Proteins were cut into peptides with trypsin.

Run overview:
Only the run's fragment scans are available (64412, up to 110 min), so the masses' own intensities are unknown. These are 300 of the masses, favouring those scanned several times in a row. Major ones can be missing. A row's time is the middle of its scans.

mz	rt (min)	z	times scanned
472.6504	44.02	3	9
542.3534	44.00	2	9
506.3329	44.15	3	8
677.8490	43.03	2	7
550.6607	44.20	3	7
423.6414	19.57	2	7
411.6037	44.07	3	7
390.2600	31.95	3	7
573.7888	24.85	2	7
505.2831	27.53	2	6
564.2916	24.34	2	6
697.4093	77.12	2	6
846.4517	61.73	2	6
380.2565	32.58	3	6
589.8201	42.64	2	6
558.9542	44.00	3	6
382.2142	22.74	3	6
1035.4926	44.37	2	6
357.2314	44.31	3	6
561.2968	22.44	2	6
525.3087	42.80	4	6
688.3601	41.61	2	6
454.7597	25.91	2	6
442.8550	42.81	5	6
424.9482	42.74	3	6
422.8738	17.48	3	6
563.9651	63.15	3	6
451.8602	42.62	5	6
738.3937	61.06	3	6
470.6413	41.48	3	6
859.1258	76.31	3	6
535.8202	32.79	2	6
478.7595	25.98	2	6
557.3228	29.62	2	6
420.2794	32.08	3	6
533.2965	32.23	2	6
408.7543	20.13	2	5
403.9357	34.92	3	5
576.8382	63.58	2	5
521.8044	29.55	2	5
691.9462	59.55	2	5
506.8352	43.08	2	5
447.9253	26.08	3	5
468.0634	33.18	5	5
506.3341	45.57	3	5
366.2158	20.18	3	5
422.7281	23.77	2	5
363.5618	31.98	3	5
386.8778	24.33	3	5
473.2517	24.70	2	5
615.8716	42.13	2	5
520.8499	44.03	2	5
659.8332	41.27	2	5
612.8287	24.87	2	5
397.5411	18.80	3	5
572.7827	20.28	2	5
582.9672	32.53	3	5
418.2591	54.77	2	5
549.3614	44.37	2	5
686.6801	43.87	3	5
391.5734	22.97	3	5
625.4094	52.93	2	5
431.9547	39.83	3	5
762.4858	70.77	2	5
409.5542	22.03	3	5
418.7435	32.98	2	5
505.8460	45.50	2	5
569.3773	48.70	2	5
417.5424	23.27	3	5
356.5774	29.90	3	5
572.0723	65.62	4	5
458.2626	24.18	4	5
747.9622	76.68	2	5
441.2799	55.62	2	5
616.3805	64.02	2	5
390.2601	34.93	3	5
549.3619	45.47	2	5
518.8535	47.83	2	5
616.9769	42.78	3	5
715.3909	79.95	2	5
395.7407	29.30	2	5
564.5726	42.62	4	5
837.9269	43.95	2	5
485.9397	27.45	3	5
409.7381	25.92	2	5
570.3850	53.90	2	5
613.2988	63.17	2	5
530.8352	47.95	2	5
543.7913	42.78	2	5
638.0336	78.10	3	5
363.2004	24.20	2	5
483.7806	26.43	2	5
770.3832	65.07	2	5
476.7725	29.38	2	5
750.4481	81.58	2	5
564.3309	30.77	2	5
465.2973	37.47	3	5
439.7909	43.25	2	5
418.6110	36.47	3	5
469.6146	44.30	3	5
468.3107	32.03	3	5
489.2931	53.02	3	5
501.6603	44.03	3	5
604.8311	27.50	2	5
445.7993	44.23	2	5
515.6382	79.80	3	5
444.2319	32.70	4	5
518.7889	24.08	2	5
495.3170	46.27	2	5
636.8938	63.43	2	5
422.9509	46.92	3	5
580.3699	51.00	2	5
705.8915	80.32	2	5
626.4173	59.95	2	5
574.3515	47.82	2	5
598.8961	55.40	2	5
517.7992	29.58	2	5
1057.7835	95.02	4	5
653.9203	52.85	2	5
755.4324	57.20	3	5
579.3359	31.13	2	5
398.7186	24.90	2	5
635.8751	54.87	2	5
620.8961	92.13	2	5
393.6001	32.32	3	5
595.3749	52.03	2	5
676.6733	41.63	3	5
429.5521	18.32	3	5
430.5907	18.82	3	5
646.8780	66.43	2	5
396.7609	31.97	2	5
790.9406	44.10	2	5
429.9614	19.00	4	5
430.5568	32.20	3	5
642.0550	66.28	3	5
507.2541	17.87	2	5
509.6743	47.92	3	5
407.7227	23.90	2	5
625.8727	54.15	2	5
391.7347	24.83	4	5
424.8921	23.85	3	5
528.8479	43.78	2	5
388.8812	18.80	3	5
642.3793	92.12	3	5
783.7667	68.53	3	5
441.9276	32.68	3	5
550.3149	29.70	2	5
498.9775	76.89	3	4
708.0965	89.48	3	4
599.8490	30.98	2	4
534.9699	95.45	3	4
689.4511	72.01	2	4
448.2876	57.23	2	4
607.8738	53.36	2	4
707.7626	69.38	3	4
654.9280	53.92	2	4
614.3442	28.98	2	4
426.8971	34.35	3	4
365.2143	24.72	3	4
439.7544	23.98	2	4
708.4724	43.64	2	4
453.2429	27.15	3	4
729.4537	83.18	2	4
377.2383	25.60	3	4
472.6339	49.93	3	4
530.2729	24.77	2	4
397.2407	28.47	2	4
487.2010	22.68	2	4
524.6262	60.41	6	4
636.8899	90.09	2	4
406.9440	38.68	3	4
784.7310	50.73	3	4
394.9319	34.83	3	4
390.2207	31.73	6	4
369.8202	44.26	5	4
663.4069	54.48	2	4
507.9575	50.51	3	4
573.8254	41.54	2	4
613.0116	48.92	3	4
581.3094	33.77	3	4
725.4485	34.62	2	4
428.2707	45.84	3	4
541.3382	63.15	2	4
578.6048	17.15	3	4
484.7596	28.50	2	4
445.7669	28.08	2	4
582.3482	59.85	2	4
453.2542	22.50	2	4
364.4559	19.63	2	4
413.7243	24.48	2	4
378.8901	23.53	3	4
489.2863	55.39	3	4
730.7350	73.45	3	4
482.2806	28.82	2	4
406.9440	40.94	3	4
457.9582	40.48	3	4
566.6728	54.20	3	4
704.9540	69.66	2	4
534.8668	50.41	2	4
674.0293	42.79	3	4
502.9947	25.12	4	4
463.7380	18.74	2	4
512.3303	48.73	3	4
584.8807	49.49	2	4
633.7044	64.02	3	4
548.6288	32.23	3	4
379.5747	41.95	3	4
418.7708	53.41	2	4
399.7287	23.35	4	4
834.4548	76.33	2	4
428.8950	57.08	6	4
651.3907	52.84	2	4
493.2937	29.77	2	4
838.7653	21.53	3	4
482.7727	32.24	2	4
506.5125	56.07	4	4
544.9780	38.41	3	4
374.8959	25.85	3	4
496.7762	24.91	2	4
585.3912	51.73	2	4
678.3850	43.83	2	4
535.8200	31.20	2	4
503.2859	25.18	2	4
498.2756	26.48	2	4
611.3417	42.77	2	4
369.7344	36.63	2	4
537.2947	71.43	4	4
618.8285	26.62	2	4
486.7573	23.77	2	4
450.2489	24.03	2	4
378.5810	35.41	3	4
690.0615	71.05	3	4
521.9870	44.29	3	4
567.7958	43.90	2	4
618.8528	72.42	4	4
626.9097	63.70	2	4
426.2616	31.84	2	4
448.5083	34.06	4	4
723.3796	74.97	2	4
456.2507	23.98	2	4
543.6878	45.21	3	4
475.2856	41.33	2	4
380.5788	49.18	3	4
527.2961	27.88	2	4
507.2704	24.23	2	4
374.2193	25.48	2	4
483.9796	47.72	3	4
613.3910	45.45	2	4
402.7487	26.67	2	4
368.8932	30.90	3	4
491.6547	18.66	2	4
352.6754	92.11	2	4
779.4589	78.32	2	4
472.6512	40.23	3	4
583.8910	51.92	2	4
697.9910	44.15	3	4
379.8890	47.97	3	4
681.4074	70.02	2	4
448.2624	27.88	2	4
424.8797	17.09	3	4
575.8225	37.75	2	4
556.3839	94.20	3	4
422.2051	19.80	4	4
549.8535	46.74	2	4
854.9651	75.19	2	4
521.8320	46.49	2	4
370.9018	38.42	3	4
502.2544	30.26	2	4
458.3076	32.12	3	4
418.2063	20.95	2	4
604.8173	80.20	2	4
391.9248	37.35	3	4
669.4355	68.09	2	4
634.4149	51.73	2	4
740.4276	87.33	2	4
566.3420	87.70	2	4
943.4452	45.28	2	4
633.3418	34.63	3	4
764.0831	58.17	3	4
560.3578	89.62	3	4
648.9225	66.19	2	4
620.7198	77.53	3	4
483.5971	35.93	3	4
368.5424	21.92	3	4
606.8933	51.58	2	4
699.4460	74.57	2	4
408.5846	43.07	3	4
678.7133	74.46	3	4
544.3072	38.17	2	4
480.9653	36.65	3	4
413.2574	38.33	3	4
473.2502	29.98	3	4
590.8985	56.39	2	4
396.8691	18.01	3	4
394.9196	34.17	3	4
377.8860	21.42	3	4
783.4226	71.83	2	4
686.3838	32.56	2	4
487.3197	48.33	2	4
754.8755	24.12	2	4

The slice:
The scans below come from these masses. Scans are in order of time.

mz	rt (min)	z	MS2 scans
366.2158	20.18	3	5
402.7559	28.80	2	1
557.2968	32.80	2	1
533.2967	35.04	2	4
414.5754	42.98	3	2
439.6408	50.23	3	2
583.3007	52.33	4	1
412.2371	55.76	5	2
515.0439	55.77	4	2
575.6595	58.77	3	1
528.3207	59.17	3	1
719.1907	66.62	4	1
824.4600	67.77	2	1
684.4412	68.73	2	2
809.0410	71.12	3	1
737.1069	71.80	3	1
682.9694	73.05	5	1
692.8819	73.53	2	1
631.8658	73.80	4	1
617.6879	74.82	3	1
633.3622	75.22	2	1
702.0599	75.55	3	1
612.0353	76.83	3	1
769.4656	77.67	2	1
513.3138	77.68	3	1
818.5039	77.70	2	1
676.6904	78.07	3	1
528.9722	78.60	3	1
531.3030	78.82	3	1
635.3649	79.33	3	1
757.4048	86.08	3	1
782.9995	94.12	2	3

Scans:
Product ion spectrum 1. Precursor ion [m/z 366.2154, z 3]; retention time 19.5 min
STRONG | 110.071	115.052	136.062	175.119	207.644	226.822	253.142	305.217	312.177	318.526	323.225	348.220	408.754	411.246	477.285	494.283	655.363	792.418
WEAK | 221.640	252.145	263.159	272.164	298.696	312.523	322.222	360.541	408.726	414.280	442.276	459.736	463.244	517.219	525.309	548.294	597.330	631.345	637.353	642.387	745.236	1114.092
First choice: not identified

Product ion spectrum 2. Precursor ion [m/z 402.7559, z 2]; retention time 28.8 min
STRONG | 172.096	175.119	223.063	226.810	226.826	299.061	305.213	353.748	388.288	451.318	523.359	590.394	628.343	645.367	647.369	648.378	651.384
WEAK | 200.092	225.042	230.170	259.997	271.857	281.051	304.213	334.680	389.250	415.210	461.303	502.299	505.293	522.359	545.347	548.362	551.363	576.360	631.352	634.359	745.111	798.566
First choice: unassigned

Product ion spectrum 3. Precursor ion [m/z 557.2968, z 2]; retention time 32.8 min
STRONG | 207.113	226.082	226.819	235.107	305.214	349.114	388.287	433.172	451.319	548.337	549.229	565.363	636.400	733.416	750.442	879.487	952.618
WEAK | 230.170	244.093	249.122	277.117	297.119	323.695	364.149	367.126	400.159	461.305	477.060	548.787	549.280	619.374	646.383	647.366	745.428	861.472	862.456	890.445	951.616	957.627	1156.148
First choice: SFENANK[TMTpro]
Conf.: 99%
Matched peaks: a2 at 207.113, int EN-H2O at 226.082, b2 at 235.107, int EN at 244.093, int FE-CO at 249.122, int FE at 277.117, tag ion at 305.214, b3 at 364.149, y1 at 451.319, y2-NH3 at 548.337, prec-NH3^2 at 548.787, b5 at 549.229, y2 at 565.363, y3-NH3 at 619.374, y3 at 636.400, y4-NH3 at 733.416, y4 at 750.442, y5-H2O at 861.472, y5-NH3 at 862.456, y5 at 879.487

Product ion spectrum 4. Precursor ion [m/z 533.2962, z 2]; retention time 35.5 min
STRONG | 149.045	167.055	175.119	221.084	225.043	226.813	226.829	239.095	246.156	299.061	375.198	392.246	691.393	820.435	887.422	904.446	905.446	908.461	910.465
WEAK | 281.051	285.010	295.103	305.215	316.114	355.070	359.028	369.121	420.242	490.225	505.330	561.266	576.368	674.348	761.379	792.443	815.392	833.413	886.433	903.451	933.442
First choice: [TMTpro]-SIADQ[Deamidated]AR
Conf.: 99%
Matched peaks: y1 at 175.119, y2 at 246.156, tag ion at 305.215, int ADQ[Deamidated] at 316.114, y3 at 375.198, b1 at 392.246, y4 at 490.225, b2 at 505.330, y5 at 561.266, b3 at 576.368, y6 at 674.348, b4 at 691.393, a5 at 792.443, b5 at 820.435

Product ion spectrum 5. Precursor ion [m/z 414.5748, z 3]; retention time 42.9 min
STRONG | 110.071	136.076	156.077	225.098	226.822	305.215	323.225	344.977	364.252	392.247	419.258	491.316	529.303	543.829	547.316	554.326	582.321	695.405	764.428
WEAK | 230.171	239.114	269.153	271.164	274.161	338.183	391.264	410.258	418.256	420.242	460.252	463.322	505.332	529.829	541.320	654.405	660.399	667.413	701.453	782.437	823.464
First choice: [TMTpro]-NQIYISTV
Conf.: 70%
Matched peaks: Y immonium at 136.076, tag ion at 305.215, a1 at 391.264, b1 at 419.258, b2-H2O at 529.303, b2 at 547.316, y5 at 582.321, b3 at 660.399, y6 at 695.405, b4 at 823.464

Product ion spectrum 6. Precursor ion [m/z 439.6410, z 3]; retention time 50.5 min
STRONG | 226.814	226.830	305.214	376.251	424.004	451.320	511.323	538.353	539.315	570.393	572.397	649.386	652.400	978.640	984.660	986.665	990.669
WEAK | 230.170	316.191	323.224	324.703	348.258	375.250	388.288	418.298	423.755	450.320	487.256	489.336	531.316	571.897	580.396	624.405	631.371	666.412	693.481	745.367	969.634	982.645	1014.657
First choice: unassigned

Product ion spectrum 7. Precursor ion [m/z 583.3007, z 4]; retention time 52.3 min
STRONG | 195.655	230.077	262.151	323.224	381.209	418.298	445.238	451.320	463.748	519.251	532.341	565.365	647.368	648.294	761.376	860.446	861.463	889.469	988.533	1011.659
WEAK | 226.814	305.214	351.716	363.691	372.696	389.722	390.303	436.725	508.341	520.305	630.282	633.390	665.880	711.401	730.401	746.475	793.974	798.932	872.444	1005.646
First choice: [TMTpro]-LNDVEYHESIDEMK[TMTpro]
Conf.: 90%
Matched peaks: tag ion at 305.214, a1 at 390.303, b1 at 418.298, y1 at 451.320, b2 at 532.341, b3 at 647.368, y3 at 711.401
Likely interfering peptide: [TMTpro]-INDNQVIEGAESR, charge 3, m/z 583.64; its peaks: y2 at 262.151, y5 at 519.251, y6 at 648.294, y7 at 761.376, y8 at 860.446, b5 at 889.469, b6 at 988.533

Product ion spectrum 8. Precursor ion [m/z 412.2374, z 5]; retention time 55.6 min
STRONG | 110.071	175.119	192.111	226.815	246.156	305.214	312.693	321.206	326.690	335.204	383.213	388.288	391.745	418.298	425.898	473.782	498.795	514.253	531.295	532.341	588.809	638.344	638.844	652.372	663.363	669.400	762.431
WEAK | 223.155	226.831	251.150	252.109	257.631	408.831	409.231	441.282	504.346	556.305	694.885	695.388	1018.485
First choice: [TMTpro]-LNHLVDDK[TMTpro]MHAR
Conf.: 99%
Matched peaks: H immonium at 110.071, y1 at 175.119, y3^2 at 192.111, int HL-CO at 223.155, y2 at 246.156, int HL at 251.150, int NH at 252.109, y4^2 at 257.631, tag ion at 305.214, b3-NH3^2 at 326.690, b3^2 at 335.204, y3 at 383.213, b4^2 at 391.745, prec-NH3^5 at 408.831, b1 at 418.298, y8^3 at 425.898, b5^2 at 441.282, y5^2 at 473.782, b6^2 at 498.795, a2 at 504.346, y4 at 514.253, y6^2 at 531.295, b2 at 532.341, b7^2 at 556.305, y7^2 at 588.809, y8^2 at 638.344, y8^2 isotope at 638.844, b3-NH3 at 652.372, int DDK[TMTpro] at 663.363, b3 at 669.400, y9^2 at 694.885, y9^2 isotope at 695.388, int VDDK[TMTpro] at 762.431

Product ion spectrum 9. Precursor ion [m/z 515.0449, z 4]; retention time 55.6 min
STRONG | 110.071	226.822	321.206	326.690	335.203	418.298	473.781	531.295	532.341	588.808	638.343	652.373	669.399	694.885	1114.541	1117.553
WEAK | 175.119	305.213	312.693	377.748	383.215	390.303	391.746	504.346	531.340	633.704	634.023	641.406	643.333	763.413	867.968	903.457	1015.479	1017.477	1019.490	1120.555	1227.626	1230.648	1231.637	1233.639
The same neutral mass as scan 8, in a different charge state and at about the same time. The peaks in common include that scan's b4^2, y1, y3, y5^2, y6^2, y7^2, y8^2 and y9^2.
First choice: [TMTpro]-LNHLVDDK[TMTpro]MHAR
Conf.: 99%
Matched peaks: H immonium at 110.071, y1 at 175.119, tag ion at 305.213, b3-NH3^2 at 326.690, b3^2 at 335.203, y3 at 383.215, a1 at 390.303, b4^2 at 391.746, b1 at 418.298, y5^2 at 473.781, a2 at 504.346, y6^2 at 531.295, b2 at 532.341, y7^2 at 588.808, y8^2 at 638.343, a3 at 641.406, b3-NH3 at 652.373, b3 at 669.399, y9^2 at 694.885, y10^2 at 763.413

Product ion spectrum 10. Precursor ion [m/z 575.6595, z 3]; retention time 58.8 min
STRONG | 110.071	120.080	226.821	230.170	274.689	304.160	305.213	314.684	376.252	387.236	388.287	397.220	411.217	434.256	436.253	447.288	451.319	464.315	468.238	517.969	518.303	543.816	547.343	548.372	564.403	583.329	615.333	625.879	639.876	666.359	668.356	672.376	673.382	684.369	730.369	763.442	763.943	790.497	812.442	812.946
First choice: [TMTpro]-MFTHNPELK[TMTpro]
Conf.: 99%
Matched peaks: H immonium at 110.071, F immonium at 120.080, tag ion at 305.213, y4-NH3^2 at 387.236, b4^2 at 411.217, b1 at 436.253, y1 at 451.319, b5^2 at 468.238, y2 at 564.403, b3-H2O at 666.359, b3 at 684.369, y4 at 790.497

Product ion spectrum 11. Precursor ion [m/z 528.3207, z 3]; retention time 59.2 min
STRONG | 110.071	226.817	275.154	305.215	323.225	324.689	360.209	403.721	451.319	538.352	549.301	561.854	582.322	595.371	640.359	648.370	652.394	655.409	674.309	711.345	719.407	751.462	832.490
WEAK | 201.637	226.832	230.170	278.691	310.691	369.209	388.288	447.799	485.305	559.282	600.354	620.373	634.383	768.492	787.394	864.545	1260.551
First choice: [TMTpro]-PM[Oxidation]VAIVGGSK[TMTpro]
Conf.: 98%
Matched peaks: tag ion at 305.215, y1 at 451.319, b2-CH4SO at 485.305, y2 at 538.352, b2 at 549.301, y3 at 595.371, a3 at 620.373, y4-H2O at 634.383, b3 at 648.370, y4 at 652.394, b4-CH4SO at 655.409, b4 at 719.407, y5 at 751.462, b5-CH4SO at 768.492, b5 at 832.490, y6 at 864.545

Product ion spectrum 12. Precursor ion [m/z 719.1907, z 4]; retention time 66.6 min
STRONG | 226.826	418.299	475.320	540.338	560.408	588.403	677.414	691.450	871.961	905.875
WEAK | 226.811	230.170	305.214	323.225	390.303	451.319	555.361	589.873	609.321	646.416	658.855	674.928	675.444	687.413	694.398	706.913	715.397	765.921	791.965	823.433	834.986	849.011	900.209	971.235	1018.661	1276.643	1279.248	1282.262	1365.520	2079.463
First choice: [TMTpro]-K[TMTpro]AGVDVLGISTDK[TMTpro]PEK[TMTpro]
Conf.: 99%
Matched peaks: tag ion at 305.214, y1 at 451.319, b5^2 at 540.338, y4^2 at 555.361, b6^2 at 589.873, b7^2 at 646.416, b8^2 at 674.928, y3 at 677.414, y7^2 at 706.913, y9^2 at 791.965

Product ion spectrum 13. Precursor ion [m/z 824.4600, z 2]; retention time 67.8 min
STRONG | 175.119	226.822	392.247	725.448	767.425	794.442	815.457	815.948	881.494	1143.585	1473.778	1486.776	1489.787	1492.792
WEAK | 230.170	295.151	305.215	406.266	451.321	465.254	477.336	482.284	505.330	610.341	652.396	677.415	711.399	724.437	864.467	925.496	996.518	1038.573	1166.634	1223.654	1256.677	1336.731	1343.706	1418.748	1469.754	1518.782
First choice: [TMTpro]-SLFDGTLQGIHR
Conf.: 99%
Matched peaks: y1 at 175.119, y2-NH3 at 295.151, tag ion at 305.215, b1 at 392.247, y4-NH3 at 465.254, a2 at 477.336, y4 at 482.284, b2 at 505.330, y5 at 610.341, b3 at 652.396, b4 at 767.425, prec-H2O^2 at 815.457, prec-NH3^2 at 815.948, y8-NH3 at 864.467, y8 at 881.494, b6 at 925.496, y9 at 996.518, b7 at 1038.573, y10 at 1143.585, b8 at 1166.634, b9 at 1223.654, y11 at 1256.677, b10 at 1336.731, b11 at 1473.778

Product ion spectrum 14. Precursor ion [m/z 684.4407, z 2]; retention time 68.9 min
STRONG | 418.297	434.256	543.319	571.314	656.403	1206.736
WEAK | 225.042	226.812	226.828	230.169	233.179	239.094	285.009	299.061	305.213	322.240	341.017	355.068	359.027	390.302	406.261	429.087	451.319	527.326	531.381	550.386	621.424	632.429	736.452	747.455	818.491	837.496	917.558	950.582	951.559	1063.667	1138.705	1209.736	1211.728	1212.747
First choice: [TMTpro]-LLTDAVK[TMTpro]
Conf.: 99%
Matched peaks: tag ion at 305.213, a1 at 390.302, b1 at 418.297, y1 at 451.319, b2 at 531.381, y2 at 550.386, y3 at 621.424, b3 at 632.429, y4 at 736.452, b4 at 747.455, b5 at 818.491, y5 at 837.496, b6 at 917.558, y6 at 950.582

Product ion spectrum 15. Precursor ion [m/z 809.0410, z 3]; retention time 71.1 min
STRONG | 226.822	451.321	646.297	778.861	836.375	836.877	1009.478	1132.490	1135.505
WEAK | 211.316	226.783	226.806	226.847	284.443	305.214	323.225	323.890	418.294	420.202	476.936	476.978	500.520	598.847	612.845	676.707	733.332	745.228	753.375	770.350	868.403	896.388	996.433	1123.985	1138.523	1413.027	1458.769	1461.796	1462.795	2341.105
First choice: [TMTpro]-EGFDDRDFEIYSPEMGGR picked at isotope +1
Conf.: 90%
Matched peaks: tag ion at 305.214, y4 at 420.202, y6 at 646.297, y7 at 733.332, b4 at 753.375, y13-NH3^2 at 770.350, y13^2 at 778.861, y14^2 at 836.375, y14^2 isotope at 836.877, b5 at 868.403, y8 at 896.388, y9 at 1009.478, y10 at 1138.523

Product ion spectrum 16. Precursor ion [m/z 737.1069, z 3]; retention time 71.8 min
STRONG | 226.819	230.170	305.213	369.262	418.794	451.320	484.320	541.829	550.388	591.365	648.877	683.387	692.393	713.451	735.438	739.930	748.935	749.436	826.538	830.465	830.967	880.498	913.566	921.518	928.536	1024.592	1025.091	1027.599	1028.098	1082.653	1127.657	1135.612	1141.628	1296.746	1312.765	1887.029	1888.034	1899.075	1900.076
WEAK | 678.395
First choice: [TMTpro]-K[TMTpro]VMDVDSLYVK[TMTpro]
Conf.: 99%
Matched peaks: tag ion at 305.213, b1^2 at 369.262, b2^2 at 418.794, y1 at 451.320, b3^2 at 484.320, b4^2 at 541.829, y2 at 550.388, b5^2 at 591.365, b6^2 at 648.877, b7-H2O^2 at 683.387, b7^2 at 692.393, y3 at 713.451, b8-H2O^2 at 739.930, b8^2 at 748.935, b8^2 isotope at 749.436, y4 at 826.538, b9^2 at 830.465, b9^2 isotope at 830.967, y5 at 913.566, b4 at 1082.653, y7 at 1127.657, b6 at 1296.746

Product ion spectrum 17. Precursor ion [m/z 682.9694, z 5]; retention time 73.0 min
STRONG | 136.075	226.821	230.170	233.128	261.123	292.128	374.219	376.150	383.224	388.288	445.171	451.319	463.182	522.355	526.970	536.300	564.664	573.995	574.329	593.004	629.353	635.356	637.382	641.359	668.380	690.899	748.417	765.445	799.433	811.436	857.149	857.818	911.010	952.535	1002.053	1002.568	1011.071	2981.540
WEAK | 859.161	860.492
First choice: [TMTpro]-FIMDK[TMTpro]HPEITTVPYDSYQN[Deamidated]AK[TMTpro]
Conf.: 99%
Matched peaks: Y immonium at 136.075, int PY-CO at 233.128, int PY at 261.123, int YQ at 292.128, int PYD at 376.150, y4^2 at 383.224, y1 at 451.319, int PYDS at 463.182, y2 at 522.355, b8^3 at 536.300, b9^3 at 573.995, b9^3 isotope at 574.329, y3 at 637.382, b11^3 at 641.359, b6^2 at 690.899, y4-NH3 at 748.417, y4 at 765.445, b15^3 at 799.433, b4 at 811.436, b9^2 at 860.492, b10^2 at 911.010, b11-H2O^2 at 952.535, b12^2 at 1011.071

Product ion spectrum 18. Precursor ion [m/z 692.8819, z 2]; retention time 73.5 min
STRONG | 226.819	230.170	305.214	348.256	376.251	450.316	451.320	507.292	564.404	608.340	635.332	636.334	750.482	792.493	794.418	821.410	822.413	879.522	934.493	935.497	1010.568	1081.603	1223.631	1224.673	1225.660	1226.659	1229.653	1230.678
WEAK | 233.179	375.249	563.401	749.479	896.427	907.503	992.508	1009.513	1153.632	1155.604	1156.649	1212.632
First choice: [TMTpro]-ALGFVMASER
Conf.: 90%
Matched peaks: tag ion at 305.214, a1 at 348.256, b1 at 376.251, b5 at 792.493, y8 at 896.427, y9 at 1009.513, b8 at 1081.603

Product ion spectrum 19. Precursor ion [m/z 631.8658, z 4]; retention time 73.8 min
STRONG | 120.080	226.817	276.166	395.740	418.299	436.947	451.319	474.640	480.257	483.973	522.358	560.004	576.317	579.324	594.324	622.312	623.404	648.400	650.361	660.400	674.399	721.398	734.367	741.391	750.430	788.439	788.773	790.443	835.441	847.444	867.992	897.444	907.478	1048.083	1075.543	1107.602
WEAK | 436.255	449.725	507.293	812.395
First choice: [TMTpro]-RLTDNK[TMTpro]IPMLTELDTR
Conf.: 60%
Matched peaks: y2 at 276.166, b4^2 at 395.740, b7^3 at 483.973, b9^3 at 560.004, b6-NH3^2 at 660.400, b12^3 at 674.399, y6 at 734.367, b14^3 at 750.430, y7 at 847.444, y12^2 at 867.992, y9 at 1075.543
Likely interfering peptide: [TMTpro]-MASFSSAANAAVAAYR, charge 3, m/z 631.33; its peaks: y4 at 480.257, b2 at 507.293, y5 at 579.324, b3 at 594.324, y6 at 650.361, y7 at 721.398, b4 at 741.391, y8 at 835.441

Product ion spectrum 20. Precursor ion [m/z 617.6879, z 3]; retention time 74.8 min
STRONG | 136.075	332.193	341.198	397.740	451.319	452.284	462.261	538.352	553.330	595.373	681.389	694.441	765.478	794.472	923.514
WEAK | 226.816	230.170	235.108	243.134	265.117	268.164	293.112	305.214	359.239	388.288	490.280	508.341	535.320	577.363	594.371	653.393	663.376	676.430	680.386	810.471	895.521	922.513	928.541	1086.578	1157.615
First choice: [TMTpro]-FTQIEYAVGSK[TMTpro]
Conf.: 99%
Matched peaks: Y immonium at 136.075, int YA at 235.108, int IE at 243.134, int EY-CO at 265.117, int EY at 293.112, tag ion at 305.214, y1 at 451.319, b1 at 452.284, b2-H2O at 535.320, y2 at 538.352, b2 at 553.330, y3-H2O at 577.363, y3 at 595.373, a3 at 653.393, b3-H2O at 663.376, y4-H2O at 676.430, b3 at 681.389, y4 at 694.441, y5 at 765.478, b4 at 794.472, a5 at 895.521, b5 at 923.514, y6 at 928.541, b6 at 1086.578, b7 at 1157.615

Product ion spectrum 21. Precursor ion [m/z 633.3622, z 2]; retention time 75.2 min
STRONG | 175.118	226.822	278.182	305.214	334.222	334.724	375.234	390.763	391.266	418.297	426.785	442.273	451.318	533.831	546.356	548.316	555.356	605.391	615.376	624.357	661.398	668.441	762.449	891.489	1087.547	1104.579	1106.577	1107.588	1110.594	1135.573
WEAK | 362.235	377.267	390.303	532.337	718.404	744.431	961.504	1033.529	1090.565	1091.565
First choice: [TMTpro]-GWLTELSR
Conf.: 99%
Matched peaks: y1 at 175.118, tag ion at 305.214, b1 at 362.235, y3 at 375.234, b2 at 548.316, prec-H2O^2 at 624.357, b3 at 661.398, y6 at 718.404, b4-H2O at 744.431, b4 at 762.449, b5 at 891.489

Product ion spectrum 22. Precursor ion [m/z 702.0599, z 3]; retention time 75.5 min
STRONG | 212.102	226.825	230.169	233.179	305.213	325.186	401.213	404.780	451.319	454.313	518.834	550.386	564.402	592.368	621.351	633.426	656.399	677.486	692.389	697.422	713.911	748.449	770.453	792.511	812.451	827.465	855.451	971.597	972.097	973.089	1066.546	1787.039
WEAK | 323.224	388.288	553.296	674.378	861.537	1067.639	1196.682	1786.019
First choice: [TMTpro]-GGTTAYPNLLDM[Oxidation]VK[TMTpro]
Conf.: 99%
Matched peaks: tag ion at 305.213, int PNL at 325.186, y1 at 451.319, y2 at 550.386, int PNLLD at 553.296, b4 at 621.351, y3-CH4SO at 633.426, b5-H2O at 674.378, b5 at 692.389, y3 at 697.422, y4-CH4SO at 748.449, y4 at 812.451, b6 at 855.451, y5-CH4SO at 861.537, b8 at 1066.546
Likely interfering peptide: [TMTpro]-K[TMTpro]AVEFQDILK[TMTpro], charge 3, m/z 701.77; its peaks: y2 at 564.402, y3 at 677.486, y4 at 792.511, y6 at 1067.639, y7 at 1196.682

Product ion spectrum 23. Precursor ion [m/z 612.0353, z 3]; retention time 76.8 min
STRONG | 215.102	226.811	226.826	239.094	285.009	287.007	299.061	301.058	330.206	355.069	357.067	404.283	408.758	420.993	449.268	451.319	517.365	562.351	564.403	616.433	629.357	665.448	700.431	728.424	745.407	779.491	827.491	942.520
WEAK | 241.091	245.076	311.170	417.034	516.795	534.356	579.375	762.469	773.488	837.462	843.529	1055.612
First choice: [TMTpro]-VE[Dehydrated]GGVVDLNTLK[TMTpro]
Conf.: 85%
Matched peaks: int VD at 215.102, b1 at 404.283, y1 at 451.319, y2 at 564.403, b4 at 629.357, y3 at 665.448, a5 at 700.431, b5 at 728.424, y4-NH3 at 762.469, y4 at 779.491, b6 at 827.491, b7 at 942.520, b8 at 1055.612

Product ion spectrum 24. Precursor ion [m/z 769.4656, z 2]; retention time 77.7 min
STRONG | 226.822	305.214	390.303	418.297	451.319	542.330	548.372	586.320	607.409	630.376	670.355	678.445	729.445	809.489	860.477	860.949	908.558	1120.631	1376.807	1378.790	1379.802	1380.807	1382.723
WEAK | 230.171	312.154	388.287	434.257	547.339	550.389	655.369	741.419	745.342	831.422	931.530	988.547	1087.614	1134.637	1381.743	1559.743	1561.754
First choice: [TMTpro]-LPDVMAGVK[TMTpro]
Conf.: 99%
Matched peaks: tag ion at 305.214, int PDV at 312.154, a1 at 390.303, b1 at 418.297, y1 at 451.319, y2 at 550.389, y3 at 607.409, b3 at 630.376, y4 at 678.445, b4 at 729.445, y5 at 809.489, b5 at 860.477, y6 at 908.558, b6 at 931.530, b7 at 988.547, b8 at 1087.614, y8 at 1120.631

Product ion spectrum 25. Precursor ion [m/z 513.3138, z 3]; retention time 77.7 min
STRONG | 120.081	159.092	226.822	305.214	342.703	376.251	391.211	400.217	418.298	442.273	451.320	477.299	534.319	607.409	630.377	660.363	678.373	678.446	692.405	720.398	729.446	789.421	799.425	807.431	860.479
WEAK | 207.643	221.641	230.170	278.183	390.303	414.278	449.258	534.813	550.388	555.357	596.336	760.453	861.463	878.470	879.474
The same neutral mass as scan 24, in a different charge state and at about the same time. The peaks in common include that scan's b1, b3, b4, b5, y1, y2, y3 and y4.
First choice: [TMTpro]-LPDVMAGVK[TMTpro]
Conf.: 99%
Matched peaks: tag ion at 305.214, a1 at 390.303, b1 at 418.298, y1 at 451.320, y2 at 550.388, y3 at 607.409, b3 at 630.377, y4 at 678.446, b4 at 729.446, b5 at 860.479

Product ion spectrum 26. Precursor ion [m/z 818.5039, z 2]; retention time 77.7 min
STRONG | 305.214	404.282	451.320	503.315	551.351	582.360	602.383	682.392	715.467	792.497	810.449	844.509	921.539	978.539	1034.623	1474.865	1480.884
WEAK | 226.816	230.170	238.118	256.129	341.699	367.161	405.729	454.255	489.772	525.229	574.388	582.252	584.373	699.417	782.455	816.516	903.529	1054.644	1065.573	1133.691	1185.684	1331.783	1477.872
First choice: [TMTpro]-PTVLEPIMK[TMTpro]
Conf.: 99%
Matched peaks: tag ion at 305.214, y1 at 451.320, b2 at 503.315, a3 at 574.388, y2 at 582.360, b3-H2O at 584.373, b3 at 602.383, b4 at 715.467, y4 at 792.497, a5 at 816.516, b5 at 844.509, y5-H2O at 903.529, y5 at 921.539, y6 at 1034.623, b7 at 1054.644, y7 at 1133.691, b8 at 1185.684

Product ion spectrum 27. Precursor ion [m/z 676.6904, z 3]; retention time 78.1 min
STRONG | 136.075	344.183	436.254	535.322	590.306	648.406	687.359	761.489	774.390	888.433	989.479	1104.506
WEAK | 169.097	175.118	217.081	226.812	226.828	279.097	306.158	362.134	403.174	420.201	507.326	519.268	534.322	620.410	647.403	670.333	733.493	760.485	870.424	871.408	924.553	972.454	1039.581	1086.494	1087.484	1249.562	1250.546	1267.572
First choice: [TMTpro]-MVLIYDTNSPAVNMR
Conf.: 99%
Matched peaks: Y immonium at 136.075, int PA at 169.097, y1 at 175.118, int DT at 217.081, int YD at 279.097, y2 at 306.158, y6^2 at 344.183, y3-NH3 at 403.174, y3 at 420.201, b1 at 436.254, a2 at 507.326, y4 at 519.268, b2 at 535.322, y5 at 590.306, a3 at 620.410, b3 at 648.406, y6-NH3 at 670.333, y6 at 687.359, a4 at 733.493, b4 at 761.489, y7 at 774.390, y8-H2O at 870.424, y8-NH3 at 871.408, y8 at 888.433, b5 at 924.553, y9-NH3 at 972.454, y9 at 989.479, b6 at 1039.581, y10-H2O at 1086.494, y10-NH3 at 1087.484, y10 at 1104.506, y11-H2O at 1249.562, y11-NH3 at 1250.546, y11 at 1267.572

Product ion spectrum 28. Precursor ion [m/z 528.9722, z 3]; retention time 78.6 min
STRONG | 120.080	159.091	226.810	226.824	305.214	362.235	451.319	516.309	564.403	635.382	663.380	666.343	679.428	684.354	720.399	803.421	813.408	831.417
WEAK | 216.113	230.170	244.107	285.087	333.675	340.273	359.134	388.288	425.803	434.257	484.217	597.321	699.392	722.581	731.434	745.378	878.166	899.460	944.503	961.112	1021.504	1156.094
First choice: [TMTpro]-GPGFGWDLK[TMTpro]
Conf.: 99%
Matched peaks: F immonium at 120.080, W immonium at 159.091, int GW-CO at 216.113, int GW at 244.107, tag ion at 305.214, int GWD at 359.134, b1 at 362.235, y1 at 451.319, b3 at 516.309, y2 at 564.403, a4 at 635.382, b4 at 663.380, y3 at 679.428, b5 at 720.399, b7 at 1021.504

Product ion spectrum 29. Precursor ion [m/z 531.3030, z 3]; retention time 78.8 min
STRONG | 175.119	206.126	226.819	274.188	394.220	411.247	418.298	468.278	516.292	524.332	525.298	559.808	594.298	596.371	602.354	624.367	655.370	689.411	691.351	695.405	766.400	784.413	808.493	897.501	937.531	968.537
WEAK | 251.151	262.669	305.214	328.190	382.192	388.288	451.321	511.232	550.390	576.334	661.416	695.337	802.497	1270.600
First choice: [TMTpro]-YGVALEMLHVR
Conf.: 99%
Matched peaks: y1 at 175.119, y3^2 at 206.126, int LH at 251.151, y4^2 at 262.669, y2 at 274.188, tag ion at 305.214, y5^2 at 328.190, int MLH at 382.192, y3-NH3 at 394.220, y3 at 411.247, b1 at 468.278, int EMLH at 511.232, y4 at 524.332, b2 at 525.298, a3 at 596.371, b3 at 624.367, y5 at 655.370, b4 at 695.405, y6-H2O at 766.400, y6 at 784.413, b5 at 808.493, y7 at 897.501, b6 at 937.531, y8 at 968.537
Likely interfering peptide: [TMTpro]-VDGILVPGGFGTR, charge 3, m/z 531.31; its peaks: b3 at 576.334, y6 at 594.298, b4 at 689.411, y7 at 691.351, b5 at 802.497

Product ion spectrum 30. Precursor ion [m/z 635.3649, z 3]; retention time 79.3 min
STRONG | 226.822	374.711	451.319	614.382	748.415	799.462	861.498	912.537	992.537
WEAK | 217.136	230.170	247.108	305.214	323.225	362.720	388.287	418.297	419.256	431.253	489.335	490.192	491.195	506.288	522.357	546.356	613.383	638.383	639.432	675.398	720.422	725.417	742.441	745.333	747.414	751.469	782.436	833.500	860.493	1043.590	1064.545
First choice: [TMTpro]-NSELLMLGQYK[TMTpro]
Conf.: 99%
Matched peaks: tag ion at 305.214, b1 at 419.256, y1 at 451.319, b2 at 506.288, y2 at 614.382, a4 at 720.422, y3-NH3 at 725.417, y3 at 742.441, b4 at 748.415, y4-NH3 at 782.436, y4 at 799.462, a5 at 833.500, b5 at 861.498, y5 at 912.537, b6 at 992.537, y6 at 1043.590

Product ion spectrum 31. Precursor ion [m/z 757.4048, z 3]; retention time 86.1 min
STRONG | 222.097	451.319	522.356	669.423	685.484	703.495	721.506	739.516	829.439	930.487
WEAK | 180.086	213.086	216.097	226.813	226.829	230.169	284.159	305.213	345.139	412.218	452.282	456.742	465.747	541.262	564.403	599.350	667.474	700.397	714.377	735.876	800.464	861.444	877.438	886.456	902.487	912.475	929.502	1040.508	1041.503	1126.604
First choice: [TMTpro]-FFTETPVSQEMFAK[TMTpro]
Conf.: 99%
Matched peaks: int PVS at 284.159, tag ion at 305.213, int SQE at 345.139, int PVSQ at 412.218, y1 at 451.319, b1 at 452.282, y5-NH3^2 at 456.742, y2 at 522.356, int PVSQE at 541.262, b2 at 599.350, y3 at 669.423, b3 at 700.397, y4 at 800.464, b4 at 829.439, a5 at 902.487, b5-H2O at 912.475, y5 at 929.502, b5 at 930.487, b7 at 1126.604

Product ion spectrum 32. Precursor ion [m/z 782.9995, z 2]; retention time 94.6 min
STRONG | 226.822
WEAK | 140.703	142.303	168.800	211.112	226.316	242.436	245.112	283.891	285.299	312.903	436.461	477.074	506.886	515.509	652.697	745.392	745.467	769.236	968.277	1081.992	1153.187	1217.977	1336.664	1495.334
First choice: no reliable match

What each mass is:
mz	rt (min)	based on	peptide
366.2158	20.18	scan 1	unknown
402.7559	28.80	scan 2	unknown
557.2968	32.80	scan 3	SFENANK[TMTpro]
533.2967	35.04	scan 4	[TMTpro]-SIADQ[Deamidated]AR
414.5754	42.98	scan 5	[TMTpro]-NQIYISTV (uncertain)
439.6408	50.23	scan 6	unknown
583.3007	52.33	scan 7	[TMTpro]-LNDVEYHESIDEMK[TMTpro]
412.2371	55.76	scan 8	[TMTpro]-LNHLVDDK[TMTpro]MHAR
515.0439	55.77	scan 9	[TMTpro]-LNHLVDDK[TMTpro]MHAR
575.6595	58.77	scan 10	[TMTpro]-MFTHNPELK[TMTpro]
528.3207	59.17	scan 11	[TMTpro]-PM[Oxidation]VAIVGGSK[TMTpro]
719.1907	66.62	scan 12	[TMTpro]-K[TMTpro]AGVDVLGISTDK[TMTpro]PEK[TMTpro]
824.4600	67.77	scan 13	[TMTpro]-SLFDGTLQGIHR
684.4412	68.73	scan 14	[TMTpro]-LLTDAVK[TMTpro]
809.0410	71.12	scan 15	[TMTpro]-EGFDDRDFEIYSPEMGGR picked at isotope +1
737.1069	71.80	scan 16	[TMTpro]-K[TMTpro]VMDVDSLYVK[TMTpro]
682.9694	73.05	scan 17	[TMTpro]-FIMDK[TMTpro]HPEITTVPYDSYQN[Deamidated]AK[TMTpro]
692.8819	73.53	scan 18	[TMTpro]-ALGFVMASER
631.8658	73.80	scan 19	[TMTpro]-RLTDNK[TMTpro]IPMLTELDTR (uncertain)
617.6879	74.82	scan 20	[TMTpro]-FTQIEYAVGSK[TMTpro]
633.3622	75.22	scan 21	[TMTpro]-GWLTELSR
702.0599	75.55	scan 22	[TMTpro]-GGTTAYPNLLDM[Oxidation]VK[TMTpro]
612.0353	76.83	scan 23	[TMTpro]-VE[Dehydrated]GGVVDLNTLK[TMTpro]
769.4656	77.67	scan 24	[TMTpro]-LPDVMAGVK[TMTpro]
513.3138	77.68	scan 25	[TMTpro]-LPDVMAGVK[TMTpro]
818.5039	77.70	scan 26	[TMTpro]-PTVLEPIMK[TMTpro]
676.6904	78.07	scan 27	[TMTpro]-MVLIYDTNSPAVNMR
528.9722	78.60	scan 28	[TMTpro]-GPGFGWDLK[TMTpro]
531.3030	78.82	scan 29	[TMTpro]-YGVALEMLHVR
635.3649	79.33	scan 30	[TMTpro]-NSELLMLGQYK[TMTpro]
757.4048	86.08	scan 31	[TMTpro]-FFTETPVSQEMFAK[TMTpro]
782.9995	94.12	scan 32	unknown